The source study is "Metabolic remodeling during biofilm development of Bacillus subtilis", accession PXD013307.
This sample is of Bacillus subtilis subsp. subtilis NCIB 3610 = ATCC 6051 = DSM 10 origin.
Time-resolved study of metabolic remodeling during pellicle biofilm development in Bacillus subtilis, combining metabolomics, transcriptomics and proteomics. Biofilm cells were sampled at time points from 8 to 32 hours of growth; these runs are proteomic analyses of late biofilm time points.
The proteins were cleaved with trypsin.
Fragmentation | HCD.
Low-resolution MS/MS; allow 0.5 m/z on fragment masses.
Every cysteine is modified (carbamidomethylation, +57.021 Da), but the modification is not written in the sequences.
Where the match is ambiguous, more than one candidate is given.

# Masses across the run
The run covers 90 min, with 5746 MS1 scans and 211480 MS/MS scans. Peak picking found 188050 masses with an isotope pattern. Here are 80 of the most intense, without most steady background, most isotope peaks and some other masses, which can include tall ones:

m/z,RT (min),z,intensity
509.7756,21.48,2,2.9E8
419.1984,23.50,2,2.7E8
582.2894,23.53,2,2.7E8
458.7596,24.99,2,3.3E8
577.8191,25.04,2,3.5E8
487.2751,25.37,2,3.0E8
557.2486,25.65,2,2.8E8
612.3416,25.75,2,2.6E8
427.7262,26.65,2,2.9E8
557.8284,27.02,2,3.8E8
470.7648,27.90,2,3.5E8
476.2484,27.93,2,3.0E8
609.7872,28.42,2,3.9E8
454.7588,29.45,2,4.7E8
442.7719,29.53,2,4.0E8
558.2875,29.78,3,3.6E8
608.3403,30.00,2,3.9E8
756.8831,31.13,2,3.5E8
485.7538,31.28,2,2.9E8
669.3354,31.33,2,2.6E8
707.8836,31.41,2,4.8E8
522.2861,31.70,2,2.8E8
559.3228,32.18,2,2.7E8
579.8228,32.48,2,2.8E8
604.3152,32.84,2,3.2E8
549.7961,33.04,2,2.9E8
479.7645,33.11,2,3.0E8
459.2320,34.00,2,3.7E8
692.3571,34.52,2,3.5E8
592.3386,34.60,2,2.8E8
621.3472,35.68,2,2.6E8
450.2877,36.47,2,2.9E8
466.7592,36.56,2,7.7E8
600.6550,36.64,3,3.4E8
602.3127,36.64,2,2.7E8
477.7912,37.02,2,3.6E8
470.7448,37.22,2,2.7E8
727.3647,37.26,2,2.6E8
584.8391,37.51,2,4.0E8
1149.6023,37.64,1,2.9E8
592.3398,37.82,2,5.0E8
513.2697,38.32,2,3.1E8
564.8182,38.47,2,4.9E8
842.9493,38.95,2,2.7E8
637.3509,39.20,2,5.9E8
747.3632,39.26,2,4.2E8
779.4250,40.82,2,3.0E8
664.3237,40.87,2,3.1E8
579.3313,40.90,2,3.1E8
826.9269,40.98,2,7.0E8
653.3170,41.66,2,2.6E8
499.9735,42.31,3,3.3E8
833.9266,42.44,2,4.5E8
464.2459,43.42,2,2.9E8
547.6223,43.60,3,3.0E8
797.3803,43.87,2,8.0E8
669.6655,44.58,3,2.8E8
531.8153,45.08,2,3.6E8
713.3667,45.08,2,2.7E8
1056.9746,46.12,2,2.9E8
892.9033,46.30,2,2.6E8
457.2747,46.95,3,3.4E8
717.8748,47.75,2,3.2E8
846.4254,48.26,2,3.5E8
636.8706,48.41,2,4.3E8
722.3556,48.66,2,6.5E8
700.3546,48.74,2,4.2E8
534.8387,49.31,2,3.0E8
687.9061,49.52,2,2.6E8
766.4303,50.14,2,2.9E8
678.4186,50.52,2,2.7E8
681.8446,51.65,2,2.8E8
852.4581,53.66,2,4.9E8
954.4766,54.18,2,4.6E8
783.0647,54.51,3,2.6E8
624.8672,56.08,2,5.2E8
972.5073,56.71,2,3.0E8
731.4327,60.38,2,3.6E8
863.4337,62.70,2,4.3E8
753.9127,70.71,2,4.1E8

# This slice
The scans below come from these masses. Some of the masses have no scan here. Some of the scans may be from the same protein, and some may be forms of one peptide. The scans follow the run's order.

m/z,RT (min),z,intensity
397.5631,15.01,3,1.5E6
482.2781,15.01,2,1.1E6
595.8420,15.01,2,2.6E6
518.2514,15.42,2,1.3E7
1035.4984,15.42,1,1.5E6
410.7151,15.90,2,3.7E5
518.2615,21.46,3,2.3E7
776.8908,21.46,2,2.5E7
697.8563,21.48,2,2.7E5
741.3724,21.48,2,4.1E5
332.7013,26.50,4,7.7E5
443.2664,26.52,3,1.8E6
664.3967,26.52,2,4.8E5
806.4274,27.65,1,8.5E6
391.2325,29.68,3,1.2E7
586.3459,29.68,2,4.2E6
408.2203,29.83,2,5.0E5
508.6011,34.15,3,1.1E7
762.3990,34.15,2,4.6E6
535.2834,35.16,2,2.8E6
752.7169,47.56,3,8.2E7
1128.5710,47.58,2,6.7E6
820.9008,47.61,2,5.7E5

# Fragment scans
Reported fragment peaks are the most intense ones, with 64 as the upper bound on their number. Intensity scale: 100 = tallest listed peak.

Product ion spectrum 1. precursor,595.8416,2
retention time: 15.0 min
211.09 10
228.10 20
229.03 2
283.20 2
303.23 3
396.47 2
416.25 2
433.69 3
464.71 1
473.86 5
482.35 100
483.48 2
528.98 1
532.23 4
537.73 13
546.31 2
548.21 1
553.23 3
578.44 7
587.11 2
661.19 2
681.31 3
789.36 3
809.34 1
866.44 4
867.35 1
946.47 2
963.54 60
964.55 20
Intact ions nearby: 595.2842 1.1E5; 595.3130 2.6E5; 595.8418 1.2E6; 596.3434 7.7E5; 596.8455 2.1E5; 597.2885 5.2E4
Ions assigned: 482.35 y8^2, 963.54 y8, 964.55 y8+i, 228.10 b2, 537.73 y9-NH3^2 or y9-H2O^2, 211.09 b2-NH3, 866.44 y7, 553.23 y4, 433.69 y7^2, 681.31 y5, 303.23 y2, 946.47 y8-NH3, 416.25 y3, 867.35 y7+i
Assignment: VQPGQQHLKR (almost certain, 99%)
Source protein: 1-pyrroline-5-carboxylate dehydrogenase 2 (putC, P94391)

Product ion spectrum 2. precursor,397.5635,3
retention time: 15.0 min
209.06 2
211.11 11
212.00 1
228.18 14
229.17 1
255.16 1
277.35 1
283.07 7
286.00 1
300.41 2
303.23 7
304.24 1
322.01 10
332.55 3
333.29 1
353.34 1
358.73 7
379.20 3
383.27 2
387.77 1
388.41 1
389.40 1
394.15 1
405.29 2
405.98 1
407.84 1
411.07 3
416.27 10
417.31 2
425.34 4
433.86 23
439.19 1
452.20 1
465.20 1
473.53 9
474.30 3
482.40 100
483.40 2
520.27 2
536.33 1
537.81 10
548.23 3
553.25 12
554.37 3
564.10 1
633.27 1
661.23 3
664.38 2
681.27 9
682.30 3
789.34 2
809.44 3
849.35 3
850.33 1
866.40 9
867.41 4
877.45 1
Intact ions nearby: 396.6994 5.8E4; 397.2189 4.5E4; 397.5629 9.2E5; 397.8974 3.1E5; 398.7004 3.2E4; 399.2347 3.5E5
Same neutral mass as scan 1, in a different charge state and at about the same time. The peaks in common include scan 1's b2, y2, y3, y4, y5, y7, y7^2 and y8^2.
Ions assigned: 482.40 y8^2, 433.86 y7^2, 228.18 b2, 553.25 y4, 211.11 b2-NH3, 322.01 y8^3, 416.27 y3, 866.40 y7, 681.27 y5, 303.23 y2, 867.41 y7+i, 809.44 y6, 554.37 y4+i, 682.30 y5+i, 379.20 b7-H2O^2, 664.38 y5-NH3, 417.31 y3+i
Assignment: VQPGQQHLKR (almost certain, 99%)
Source protein: 1-pyrroline-5-carboxylate dehydrogenase 2 (putC, P94391)

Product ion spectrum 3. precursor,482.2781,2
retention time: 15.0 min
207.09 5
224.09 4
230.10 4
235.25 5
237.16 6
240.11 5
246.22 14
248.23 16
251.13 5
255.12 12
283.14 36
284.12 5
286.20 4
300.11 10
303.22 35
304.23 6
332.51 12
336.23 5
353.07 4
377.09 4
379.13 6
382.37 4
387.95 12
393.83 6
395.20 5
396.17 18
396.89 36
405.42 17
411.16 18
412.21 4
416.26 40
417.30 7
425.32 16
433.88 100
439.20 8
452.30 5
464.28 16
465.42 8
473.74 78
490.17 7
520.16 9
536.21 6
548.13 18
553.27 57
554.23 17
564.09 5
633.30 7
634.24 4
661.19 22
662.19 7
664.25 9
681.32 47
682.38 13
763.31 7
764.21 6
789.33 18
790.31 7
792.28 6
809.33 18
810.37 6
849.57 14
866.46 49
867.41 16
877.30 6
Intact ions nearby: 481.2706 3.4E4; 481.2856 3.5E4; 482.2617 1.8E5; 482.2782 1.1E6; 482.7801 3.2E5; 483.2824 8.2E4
Compared with scan 1, the neutral mass is about 227.13 Da lighter. The two peak together, so the shorter may have broken off the longer in the ion source. The peaks in common include that scan's y2, y3, y4, y5, y7 and y7^2.
Ions assigned: 433.88 y7^2, 553.27 y4, 866.46 y7, 681.32 y5, 416.26 y3, 283.14 b3, 303.22 y2, 661.19 b6, 548.13 b5, 809.33 y6, 789.33 b7, 411.16 b4, 554.23 y4+i, 405.42 y6^2, 867.41 y7+i, 682.38 y5+i, 255.12 a3, 520.16 a5, 662.19 b6+i, 417.30 y3+i, 790.31 b7+i, 633.30 a6, 792.28 y6-NH3, 810.37 y6+i, 536.21 y4-NH3, 412.21 b4+i, 286.20 y2-NH3
Assignment: PGQQHLKR (almost certain, 99%)
Source protein: 1-pyrroline-5-carboxylate dehydrogenase 2 (putC, P94391)

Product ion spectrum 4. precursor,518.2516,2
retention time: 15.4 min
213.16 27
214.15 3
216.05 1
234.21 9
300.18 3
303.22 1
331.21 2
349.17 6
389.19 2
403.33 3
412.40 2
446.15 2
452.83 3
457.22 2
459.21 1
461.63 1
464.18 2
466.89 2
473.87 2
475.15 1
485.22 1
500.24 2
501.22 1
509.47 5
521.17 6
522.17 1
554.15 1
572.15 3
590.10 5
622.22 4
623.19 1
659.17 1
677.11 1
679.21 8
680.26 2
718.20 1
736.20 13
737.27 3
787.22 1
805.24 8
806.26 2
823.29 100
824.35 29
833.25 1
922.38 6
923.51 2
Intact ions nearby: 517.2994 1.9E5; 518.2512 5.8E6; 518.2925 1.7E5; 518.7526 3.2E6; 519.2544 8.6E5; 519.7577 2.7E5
Ions assigned: 823.29 y9, 824.35 y9+i, 213.16 b2, 736.20 y8, 234.21 y2, 679.21 y7, 805.24 y9-H2O, 922.38 y10, 521.17 y5, 349.17 y3, 622.22 y6, 403.33 y9-H2O^2, 572.15 b7, 737.27 y8+i, 300.18 b3, 452.83 y10-H2O^2, 464.18 y4, 923.51 y10+i, 680.26 y7+i, 522.17 y5+i, 623.19 y6+i
Assignment: LVSGGTGDDSK (almost certain, 99%)
Source protein: 1-pyrroline-5-carboxylate dehydrogenase 2 (putC, P94391)

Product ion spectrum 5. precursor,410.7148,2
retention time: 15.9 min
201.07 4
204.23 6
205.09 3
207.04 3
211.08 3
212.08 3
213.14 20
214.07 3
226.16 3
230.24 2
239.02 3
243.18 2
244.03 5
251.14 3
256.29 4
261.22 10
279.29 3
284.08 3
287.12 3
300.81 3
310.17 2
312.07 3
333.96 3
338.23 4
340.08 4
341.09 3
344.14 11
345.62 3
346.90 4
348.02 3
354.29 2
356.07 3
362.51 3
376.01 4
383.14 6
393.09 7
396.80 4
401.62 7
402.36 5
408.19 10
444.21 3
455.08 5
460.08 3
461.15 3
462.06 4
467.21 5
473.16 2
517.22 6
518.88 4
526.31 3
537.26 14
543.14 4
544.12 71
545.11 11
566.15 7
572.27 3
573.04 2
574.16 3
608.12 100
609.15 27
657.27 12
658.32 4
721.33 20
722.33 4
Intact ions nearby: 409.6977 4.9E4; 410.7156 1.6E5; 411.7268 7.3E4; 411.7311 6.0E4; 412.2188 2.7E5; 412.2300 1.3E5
Ions assigned: 608.12 y6, 609.15 y6+i, 721.33 y7, 213.14 b2, 537.26 y5, 657.27 b7-NH3, 408.19 y4, 261.22 y3, 658.32 b7-NH3+i, 256.29 a3, 722.33 y7+i, 243.18 y3-H2O
Assignment: VIAEM(+15.99)GGK (almost certain, 99%)
Source protein: 1-pyrroline-5-carboxylate dehydrogenase 2 (putC, P94391) (or a close relative)

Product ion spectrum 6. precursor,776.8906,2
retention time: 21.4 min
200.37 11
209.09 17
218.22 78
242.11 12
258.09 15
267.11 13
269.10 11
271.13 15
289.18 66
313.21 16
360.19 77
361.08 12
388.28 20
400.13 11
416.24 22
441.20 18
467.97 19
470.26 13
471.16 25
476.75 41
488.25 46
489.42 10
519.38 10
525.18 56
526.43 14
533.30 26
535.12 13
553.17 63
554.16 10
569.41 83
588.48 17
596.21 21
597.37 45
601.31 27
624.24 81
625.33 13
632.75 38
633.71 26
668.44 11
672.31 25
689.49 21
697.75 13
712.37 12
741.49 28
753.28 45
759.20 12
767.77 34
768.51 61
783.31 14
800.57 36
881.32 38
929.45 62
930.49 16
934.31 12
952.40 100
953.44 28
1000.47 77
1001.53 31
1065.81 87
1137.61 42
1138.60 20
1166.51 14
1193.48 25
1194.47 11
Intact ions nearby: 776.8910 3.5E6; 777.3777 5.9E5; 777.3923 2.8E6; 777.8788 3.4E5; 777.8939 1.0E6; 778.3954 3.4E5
Ions assigned: 952.40 b9, 569.41 y11^2, 624.24 b6, 218.22 y2, 1000.47 y10, 360.19 y4, 289.18 y3, 553.17 b5, 929.45 y9, 525.18 a5, 488.25 y5, 597.37 b11^2, 753.28 b7, 1137.61 y11, 476.75 b9^2, 632.75 b12^2, 881.32 b8, 800.57 y8, 767.77 p-H2O^2, 1001.53 y10+i, 741.49 y14^2, 953.44 b9+i, 601.31 y6, 533.30 b10^2, 672.31 y7, 1193.48 b11, 416.24 b4, 596.21 a6, 1138.60 y11+i, 441.20 b8^2, 930.49 y9+i, 271.13 y3-H2O, 697.75 y13^2, 470.26 y5-H2O, 625.33 b6+i, 535.12 b5-H2O, 934.31 b9-H2O, 361.08 y4+i, 668.44 b13^2, 1194.47 b11+i, 269.10 b3-H2O, 489.42 y5+i, 554.16 b5+i
Assignment: ASQEHAEQAIQAAAK (almost certain, 99%)
Source protein: 1-pyrroline-5-carboxylate dehydrogenase 2 (putC, P94391)

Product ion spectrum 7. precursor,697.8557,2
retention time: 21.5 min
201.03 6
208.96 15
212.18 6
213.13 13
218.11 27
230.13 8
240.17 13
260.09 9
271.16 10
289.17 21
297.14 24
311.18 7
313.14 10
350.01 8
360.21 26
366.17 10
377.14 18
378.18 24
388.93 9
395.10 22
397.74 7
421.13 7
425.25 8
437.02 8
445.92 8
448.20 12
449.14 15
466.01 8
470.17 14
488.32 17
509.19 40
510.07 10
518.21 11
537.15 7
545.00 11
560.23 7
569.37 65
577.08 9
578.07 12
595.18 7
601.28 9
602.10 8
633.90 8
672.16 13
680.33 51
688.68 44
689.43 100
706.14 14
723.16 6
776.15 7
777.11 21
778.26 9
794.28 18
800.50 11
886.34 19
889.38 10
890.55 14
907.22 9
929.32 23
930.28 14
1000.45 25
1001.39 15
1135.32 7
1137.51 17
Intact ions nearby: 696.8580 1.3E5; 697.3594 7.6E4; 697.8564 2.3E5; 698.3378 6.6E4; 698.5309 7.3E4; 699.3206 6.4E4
Relative to scan 6, this peptide measures about 158.07 Da lighter. The two peak together, so the shorter may have broken off the longer in the ion source. Shared peaks include that scan's y4, y5, y6, y8, y9, y10, y11 and y11^2. Moved by the same mass: scan 6's b5 to 395.10 (b3 here), b6 to 466.01 (b4 here), b7 to 595.18 (b5 here), b8 to 723.16 (b6 here), b9 to 794.28 (b7 here).
Ions assigned: 569.37 y11^2, 688.68 p-H2O^2, 509.19 b9-H2O^2, 218.11 y2, 360.21 y4, 1000.45 y10, 929.32 y9, 395.10 b3, 289.17 y3, 377.14 b3-H2O, 794.28 b7, 1137.51 y11, 488.32 y5, 449.14 b4-NH3, 1001.39 y10+i, 470.17 y5-H2O, 930.28 y9+i, 706.14 b6-NH3, 448.20 b4-H2O, 578.07 b5-NH3, 518.21 b9^2, 800.50 y8, 271.16 y3-H2O, 889.38 b8-H2O, 907.22 b8, 601.28 y6, 230.13 a2, 633.90 y12^2, 466.01 b4, 560.23 y11-H2O^2, 776.15 b7-H2O, 397.74 b7^2, 595.18 b5, 723.16 b6, 201.03 y2-NH3
Assignment: QEHAEQAIQAAAK (almost certain, 99%)
Source protein: 1-pyrroline-5-carboxylate dehydrogenase 2 (putC, P94391)

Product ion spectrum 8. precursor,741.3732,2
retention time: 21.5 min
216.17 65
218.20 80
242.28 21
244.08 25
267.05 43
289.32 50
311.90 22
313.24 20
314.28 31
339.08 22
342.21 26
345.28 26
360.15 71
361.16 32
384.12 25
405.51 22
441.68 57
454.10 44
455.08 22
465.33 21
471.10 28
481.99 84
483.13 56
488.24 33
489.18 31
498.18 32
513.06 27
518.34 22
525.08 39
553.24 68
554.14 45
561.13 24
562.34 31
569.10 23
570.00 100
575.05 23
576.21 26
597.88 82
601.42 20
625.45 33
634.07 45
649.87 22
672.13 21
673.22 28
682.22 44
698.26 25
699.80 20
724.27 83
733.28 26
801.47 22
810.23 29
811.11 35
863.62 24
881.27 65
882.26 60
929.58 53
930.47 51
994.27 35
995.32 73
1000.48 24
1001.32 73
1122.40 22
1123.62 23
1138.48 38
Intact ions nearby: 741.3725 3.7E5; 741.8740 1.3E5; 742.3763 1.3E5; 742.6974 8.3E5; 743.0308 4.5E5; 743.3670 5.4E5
Against scan 6, this peptide measures about 71.03 Da lighter. The two peak together, so the shorter may have broken off the longer in the ion source. The peaks in common include that scan's y2, y3, y4, y5, y6, y7, y9 and y10. Shifted by that mass: scan 6's b4 to 345.28 (b3 here), b5 to 481.99 (b4 here), b6 to 553.24 (b5 here), b7 to 682.22 (b6 here), b8 to 810.23 (b7 here).
Ions assigned: 481.99 b4, 218.20 y2, 360.15 y4, 553.24 b5, 216.17 b2, 881.27 b8, 929.58 y9, 289.32 y3, 634.07 y12^2, 682.22 b6, 994.27 b9, 488.24 y5, 810.23 b7, 345.28 b3, 342.21 y4-H2O, 1000.48 y10, 1122.40 b10, 672.13 y7, 465.33 y9^2 or b4-NH3, 601.42 y6
Assignment: SQEHAEQAIQAAAK (almost certain, 99%)
Source protein: 1-pyrroline-5-carboxylate dehydrogenase 2 (putC, P94391)

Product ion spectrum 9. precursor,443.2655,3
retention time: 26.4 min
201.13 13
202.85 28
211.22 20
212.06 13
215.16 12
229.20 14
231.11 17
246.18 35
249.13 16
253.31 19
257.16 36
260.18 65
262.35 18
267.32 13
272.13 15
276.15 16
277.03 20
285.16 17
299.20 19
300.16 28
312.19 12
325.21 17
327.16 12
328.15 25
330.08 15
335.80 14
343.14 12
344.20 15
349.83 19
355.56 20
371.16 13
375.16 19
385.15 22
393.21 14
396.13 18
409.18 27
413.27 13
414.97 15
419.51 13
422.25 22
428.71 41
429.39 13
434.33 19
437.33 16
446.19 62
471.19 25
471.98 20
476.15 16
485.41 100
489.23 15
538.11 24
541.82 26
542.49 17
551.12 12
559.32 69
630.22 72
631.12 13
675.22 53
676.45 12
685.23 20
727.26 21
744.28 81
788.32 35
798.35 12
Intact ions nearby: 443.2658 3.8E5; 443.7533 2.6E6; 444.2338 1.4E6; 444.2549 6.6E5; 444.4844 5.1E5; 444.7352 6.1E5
Ions assigned: 485.41 b8^2, 630.22 y6, 428.71 b7^2, 257.16 a2, 246.18 y2, 541.82 b9^2, 422.25 b3, 349.83 b5^2, 285.16 b2, 276.15 b4^2, 272.13 y5^2, 393.21 b6^2, 631.12 y6+i, 551.12 b4
Assignment: RKHEFSALLVK (almost certain, 99%)
Source protein: 1-pyrroline-5-carboxylate dehydrogenase 2 (putC, P94391)

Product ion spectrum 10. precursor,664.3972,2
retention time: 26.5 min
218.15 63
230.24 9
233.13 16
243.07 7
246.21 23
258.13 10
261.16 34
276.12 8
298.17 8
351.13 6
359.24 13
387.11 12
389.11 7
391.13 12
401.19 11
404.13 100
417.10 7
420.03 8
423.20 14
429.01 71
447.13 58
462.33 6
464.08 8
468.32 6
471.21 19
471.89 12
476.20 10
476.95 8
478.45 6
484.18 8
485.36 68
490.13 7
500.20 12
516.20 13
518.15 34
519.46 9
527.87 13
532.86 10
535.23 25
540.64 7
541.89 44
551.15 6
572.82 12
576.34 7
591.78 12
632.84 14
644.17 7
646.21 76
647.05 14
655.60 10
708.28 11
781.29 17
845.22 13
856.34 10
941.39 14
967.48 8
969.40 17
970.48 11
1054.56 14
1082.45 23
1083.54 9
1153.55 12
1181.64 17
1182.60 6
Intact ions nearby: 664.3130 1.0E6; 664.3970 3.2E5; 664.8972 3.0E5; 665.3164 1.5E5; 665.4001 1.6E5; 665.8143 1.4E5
Same neutral mass as scan 9, in a different charge state and at about the same time. Shared peaks include scan 9's b4, b7^2, b8^2, b9^2 and y2.
Ions assigned: 404.13 b3-H2O, 429.01 b7^2, 485.36 b8^2, 541.89 b9^2, 246.21 y2, 1082.45 b9, 1181.64 b10, 969.40 b8, 359.24 y3, 1153.55 y10-H2O or a10, 970.48 b8+i, 856.34 b7, 655.60 p-H2O^2, 1083.54 b9+i, 389.11 y7^2, 551.15 b4, 1182.60 b10+i
Assignment: RKHEFSALLVK (almost certain, 98%)
Source protein: 1-pyrroline-5-carboxylate dehydrogenase 2 (putC, P94391)

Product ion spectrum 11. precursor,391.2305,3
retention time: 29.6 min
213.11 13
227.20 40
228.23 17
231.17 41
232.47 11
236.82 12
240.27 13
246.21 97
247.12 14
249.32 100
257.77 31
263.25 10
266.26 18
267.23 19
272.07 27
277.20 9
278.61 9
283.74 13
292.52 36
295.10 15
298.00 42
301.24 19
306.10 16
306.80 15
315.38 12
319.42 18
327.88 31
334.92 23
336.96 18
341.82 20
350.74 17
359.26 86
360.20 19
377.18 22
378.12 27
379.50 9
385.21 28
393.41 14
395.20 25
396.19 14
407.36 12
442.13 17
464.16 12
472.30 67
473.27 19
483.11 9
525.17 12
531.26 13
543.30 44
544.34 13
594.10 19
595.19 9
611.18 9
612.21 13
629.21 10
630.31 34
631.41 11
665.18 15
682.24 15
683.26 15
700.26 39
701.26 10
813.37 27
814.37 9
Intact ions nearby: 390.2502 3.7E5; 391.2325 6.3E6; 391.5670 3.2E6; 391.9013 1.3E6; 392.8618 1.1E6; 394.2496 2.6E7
Against scan 9, this peptide measures about 156.10 Da lighter. The peaks in common include scan 9's y2 and y6. Shifted by that mass, divided by the ion's charge: that scan's b4 to 395.20 (b3 here), b7^2 to 350.74 (b6^2 here), b8^2 to 407.36 (b7^2 here).
Ions assigned: 246.21 y2, 359.26 y3, 472.30 y4, 543.30 y5, 700.26 b6, 630.31 y6, 378.12 b3-NH3, 813.37 b7, 395.20 b3, 377.18 b3-H2O, 473.27 y4+i, 360.20 y3+i, 350.74 b6^2, 682.24 b6-H2O, 544.34 y5+i, 236.82 y4^2, 525.17 b4-NH3, 407.36 b7^2, 631.41 y6+i, 701.26 b6+i, 629.21 b5, 814.37 b7+i
Assignment: KHEFSALLVK (highly likely, 90%)
Source protein: 1-pyrroline-5-carboxylate dehydrogenase 2 (putC, P94391)

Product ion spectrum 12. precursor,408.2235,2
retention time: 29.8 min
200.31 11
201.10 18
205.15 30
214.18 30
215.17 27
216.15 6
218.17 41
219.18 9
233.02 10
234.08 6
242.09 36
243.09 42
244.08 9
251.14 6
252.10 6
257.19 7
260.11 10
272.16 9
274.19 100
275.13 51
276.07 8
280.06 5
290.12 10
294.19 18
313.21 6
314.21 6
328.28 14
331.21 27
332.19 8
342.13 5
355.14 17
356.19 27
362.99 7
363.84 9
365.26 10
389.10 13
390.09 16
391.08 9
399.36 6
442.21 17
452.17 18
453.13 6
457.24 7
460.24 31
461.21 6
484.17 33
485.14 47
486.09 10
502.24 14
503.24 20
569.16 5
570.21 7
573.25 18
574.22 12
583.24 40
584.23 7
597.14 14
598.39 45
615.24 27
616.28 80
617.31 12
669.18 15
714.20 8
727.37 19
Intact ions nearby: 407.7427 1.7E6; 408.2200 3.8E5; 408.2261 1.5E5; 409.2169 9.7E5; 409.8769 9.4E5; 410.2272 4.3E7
Ions assigned: 485.14 b4, 598.39 b5, 243.09 b2, 218.17 y2, 460.24 y4, 356.19 b3, 331.21 y3, 201.10 y2-NH3, 573.25 y5, 442.21 y4-H2O, 486.09 b4+i, 457.24 a4, 461.21 y4+i, 314.21 y3-NH3, 399.36 p-H2O^2, 313.21 y3-H2O
Assignment: (-17.03)-QMIELAK (more likely than not, 75%); else (-17.03)-QMIEIAK (less likely, 15%)
I/L variants: identical fragment masses.
Source protein: 1-pyrroline-5-carboxylate dehydrogenase 2 (putC, P94391) (or a close relative)

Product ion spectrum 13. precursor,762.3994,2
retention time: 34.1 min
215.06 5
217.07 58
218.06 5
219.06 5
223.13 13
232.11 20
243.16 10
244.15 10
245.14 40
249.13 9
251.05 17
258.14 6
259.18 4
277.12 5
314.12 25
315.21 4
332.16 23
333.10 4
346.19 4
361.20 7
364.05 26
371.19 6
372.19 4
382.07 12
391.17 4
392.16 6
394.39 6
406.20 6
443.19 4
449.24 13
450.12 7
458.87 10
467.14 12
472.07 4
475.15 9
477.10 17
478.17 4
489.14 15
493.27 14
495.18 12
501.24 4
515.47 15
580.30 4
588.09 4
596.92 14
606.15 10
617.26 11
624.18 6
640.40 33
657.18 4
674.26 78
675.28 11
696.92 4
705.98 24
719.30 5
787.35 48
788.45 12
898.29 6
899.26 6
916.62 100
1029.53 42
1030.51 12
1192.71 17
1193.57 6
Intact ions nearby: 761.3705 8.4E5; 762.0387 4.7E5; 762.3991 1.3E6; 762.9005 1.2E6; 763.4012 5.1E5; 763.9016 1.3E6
Ions assigned: 916.62 y8, 674.26 y6, 217.07 a2, 787.35 y7, 1029.53 y9, 245.14 b2, 640.40 y11^2, 314.12 b3-H2O, 705.98 y12^2, 332.16 b3, 232.11 y2, 477.10 b4-H2O, 1192.71 y10, 515.47 y9^2, 489.14 y4, 596.92 y10^2, 788.45 y7+i, 495.18 b4, 1030.51 y9+i, 467.14 a4, 675.28 y6+i, 617.26 y5, 458.87 y8^2, 361.20 y3, 1193.57 y10+i, 898.29 y8-H2O, 394.39 y7^2, 215.06 y2-NH3, 719.30 b6-H2O, 478.17 b4-H2O+i, 657.18 y6-NH3, 580.30 a5, 472.07 y4-NH3
Assignment: IMSYIEIGKQEGR (almost certain, 99%)
Source protein: 1-pyrroline-5-carboxylate dehydrogenase 2 (putC, P94391)

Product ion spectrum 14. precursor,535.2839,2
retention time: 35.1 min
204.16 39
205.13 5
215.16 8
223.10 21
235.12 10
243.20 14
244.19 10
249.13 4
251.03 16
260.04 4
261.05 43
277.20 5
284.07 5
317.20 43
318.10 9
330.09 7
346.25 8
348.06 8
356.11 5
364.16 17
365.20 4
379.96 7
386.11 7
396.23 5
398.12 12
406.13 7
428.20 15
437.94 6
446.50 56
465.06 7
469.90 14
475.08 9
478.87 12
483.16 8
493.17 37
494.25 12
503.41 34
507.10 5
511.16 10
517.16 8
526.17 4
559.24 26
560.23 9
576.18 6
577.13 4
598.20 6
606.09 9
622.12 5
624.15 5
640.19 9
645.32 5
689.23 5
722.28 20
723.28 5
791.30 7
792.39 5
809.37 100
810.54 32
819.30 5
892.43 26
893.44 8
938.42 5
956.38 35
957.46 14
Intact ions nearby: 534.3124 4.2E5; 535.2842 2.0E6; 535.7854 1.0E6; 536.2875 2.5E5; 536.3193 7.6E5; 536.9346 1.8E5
Ions assigned: 809.37 y7, 317.20 y3, 261.05 b2, 204.16 y2, 493.17 b4-H2O, 956.38 y8, 810.54 y7+i, 559.24 y5, 722.28 y6, 428.20 y4-H2O, 243.20 b2-H2O, 957.46 y8+i, 494.25 b4-H2O+i, 478.87 y8^2, 511.16 b4, 560.23 y5+i, 348.06 b3, 483.16 a4, 330.09 b3-H2O, 791.30 y7-H2O, 938.42 y8-H2O, 624.15 b5, 723.28 y6+i, 526.17 p-H2O^2
Assignment: IM(+15.99)SYIEIGK (almost certain, 99%)
Source protein: 1-pyrroline-5-carboxylate dehydrogenase 2 (putC, P94391)

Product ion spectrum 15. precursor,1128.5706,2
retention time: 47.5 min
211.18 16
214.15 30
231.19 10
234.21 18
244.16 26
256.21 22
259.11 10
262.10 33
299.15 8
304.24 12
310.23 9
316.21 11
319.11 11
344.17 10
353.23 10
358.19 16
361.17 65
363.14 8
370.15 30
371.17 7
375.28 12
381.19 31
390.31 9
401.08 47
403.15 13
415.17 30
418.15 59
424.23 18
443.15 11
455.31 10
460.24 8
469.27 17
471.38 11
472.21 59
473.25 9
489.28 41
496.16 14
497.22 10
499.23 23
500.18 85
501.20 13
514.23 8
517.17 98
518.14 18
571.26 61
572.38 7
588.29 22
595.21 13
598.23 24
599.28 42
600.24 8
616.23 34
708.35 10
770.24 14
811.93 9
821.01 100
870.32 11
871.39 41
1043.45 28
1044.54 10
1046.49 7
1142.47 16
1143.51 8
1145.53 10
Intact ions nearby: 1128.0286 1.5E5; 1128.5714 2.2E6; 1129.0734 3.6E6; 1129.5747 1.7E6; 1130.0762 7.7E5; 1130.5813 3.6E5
Ions assigned: 821.01 y16^2, 517.17 b5, 500.18 b5-NH3, 599.28 b6-NH3, 871.39 y7, 616.23 b6, 381.19 y3, 370.15 b4, 1043.45 y9, 244.16 y2, 598.23 b6-H2O, 499.23 b5-H2O, 256.21 b3, 588.29 a6, 518.14 b5+i, 1142.47 y10, 496.16 y4, 770.24 b8, 595.21 y5, 501.20 b5-NH3+i, 870.32 y17^2, 1044.54 y9+i, 708.35 y6, 600.24 b6-NH3+i, 363.14 y3-H2O, 1143.51 y10+i, 1046.49 b21-H2O^2, 371.17 b4+i
Assignment: GVVNFVPGSGAEVGDYLVDHPK (almost certain, 99%)
Source protein: 1-pyrroline-5-carboxylate dehydrogenase 2 (putC, P94391)

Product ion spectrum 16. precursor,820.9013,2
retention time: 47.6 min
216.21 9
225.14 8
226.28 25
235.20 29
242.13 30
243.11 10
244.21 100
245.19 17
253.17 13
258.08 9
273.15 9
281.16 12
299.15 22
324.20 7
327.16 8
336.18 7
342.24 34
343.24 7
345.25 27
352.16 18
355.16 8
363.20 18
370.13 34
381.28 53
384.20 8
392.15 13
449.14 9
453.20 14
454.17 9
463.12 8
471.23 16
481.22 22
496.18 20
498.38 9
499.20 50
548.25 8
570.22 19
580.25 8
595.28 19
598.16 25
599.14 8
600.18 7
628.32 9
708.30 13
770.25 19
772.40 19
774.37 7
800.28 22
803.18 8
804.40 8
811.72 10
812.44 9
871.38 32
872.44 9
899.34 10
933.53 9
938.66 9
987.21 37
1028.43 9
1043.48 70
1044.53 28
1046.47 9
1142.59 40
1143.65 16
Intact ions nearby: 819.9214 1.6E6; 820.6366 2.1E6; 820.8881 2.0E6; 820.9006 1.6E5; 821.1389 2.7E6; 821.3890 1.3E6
Against scan 15, this peptide measures about 615.34 Da lighter. The two peak together, so the shorter may have broken off the longer in the ion source. Shared peaks include that scan's y2, y3, y4, y5, y6, y7, y9 and y10.
Ions assigned: 244.21 y2, 1043.48 y9, 381.28 y3, 499.20 b6, 1142.59 y10, 342.24 a5, 370.13 b5, 871.38 y7, 242.13 b3, 1044.53 y9+i, 598.16 b7, 299.15 b4, 481.22 b6-H2O, 496.18 y4, 772.40 y15^2, 595.28 y5, 570.22 a7, 770.25 b9, 352.16 b5-H2O, 363.20 y3-H2O, 1143.65 y10+i, 471.23 a6, 708.30 y6, 281.16 b4-H2O, 811.72 p-H2O^2, 1028.43 b11-H2O, 872.44 y7+i, 1046.47 b11, 580.25 b7-H2O, 599.14 b7+i
Assignment: PGSGAEVGDYLVDHPK (almost certain, 99%)
Source protein: 1-pyrroline-5-carboxylate dehydrogenase 2 (putC, P94391)

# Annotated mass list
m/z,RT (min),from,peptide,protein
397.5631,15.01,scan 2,VQPGQQHLKR,putC
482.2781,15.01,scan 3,PGQQHLKR,putC
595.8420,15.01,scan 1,VQPGQQHLKR,putC
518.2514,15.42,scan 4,LVSGGTGDDSK,putC
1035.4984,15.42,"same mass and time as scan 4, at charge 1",LVSGGTGDDSK,putC
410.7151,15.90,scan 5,VIAEM(+15.99)GGK,putC (or a close relative)
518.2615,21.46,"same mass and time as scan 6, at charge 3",ASQEHAEQAIQAAAK,putC
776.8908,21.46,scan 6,ASQEHAEQAIQAAAK,putC
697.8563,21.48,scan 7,QEHAEQAIQAAAK,putC
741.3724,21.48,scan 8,SQEHAEQAIQAAAK,putC
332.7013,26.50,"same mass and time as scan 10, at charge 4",RKHEFSALLVK,putC
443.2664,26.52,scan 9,RKHEFSALLVK,putC
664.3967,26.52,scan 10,RKHEFSALLVK,putC
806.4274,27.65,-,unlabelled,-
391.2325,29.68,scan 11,KHEFSALLVK,putC
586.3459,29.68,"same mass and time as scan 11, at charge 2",KHEFSALLVK,putC
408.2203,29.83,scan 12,(-17.03)-QMIELAK (I or L uncertain),putC (or a close relative)
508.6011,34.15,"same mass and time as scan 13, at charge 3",IMSYIEIGKQEGR,putC
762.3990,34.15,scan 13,IMSYIEIGKQEGR,putC
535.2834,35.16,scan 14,IM(+15.99)SYIEIGK,putC
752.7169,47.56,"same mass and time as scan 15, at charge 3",GVVNFVPGSGAEVGDYLVDHPK,putC
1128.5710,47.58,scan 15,GVVNFVPGSGAEVGDYLVDHPK,putC
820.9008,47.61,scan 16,PGSGAEVGDYLVDHPK,putC

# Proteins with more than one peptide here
- Scans 1, 2, 3, 4, 5, 6, 7, 8, 9, 10, 11, 12, 13, 14, 15 and 16: 14 peptides of 1-pyrroline-5-carboxylate dehydrogenase 2 (putC, P94391). These scans cover residues 70-84, 111-121, 147-153, 229-250, 273-290 and 371-394 of its 515 residues. 2 of the peptides could also come from a close relative.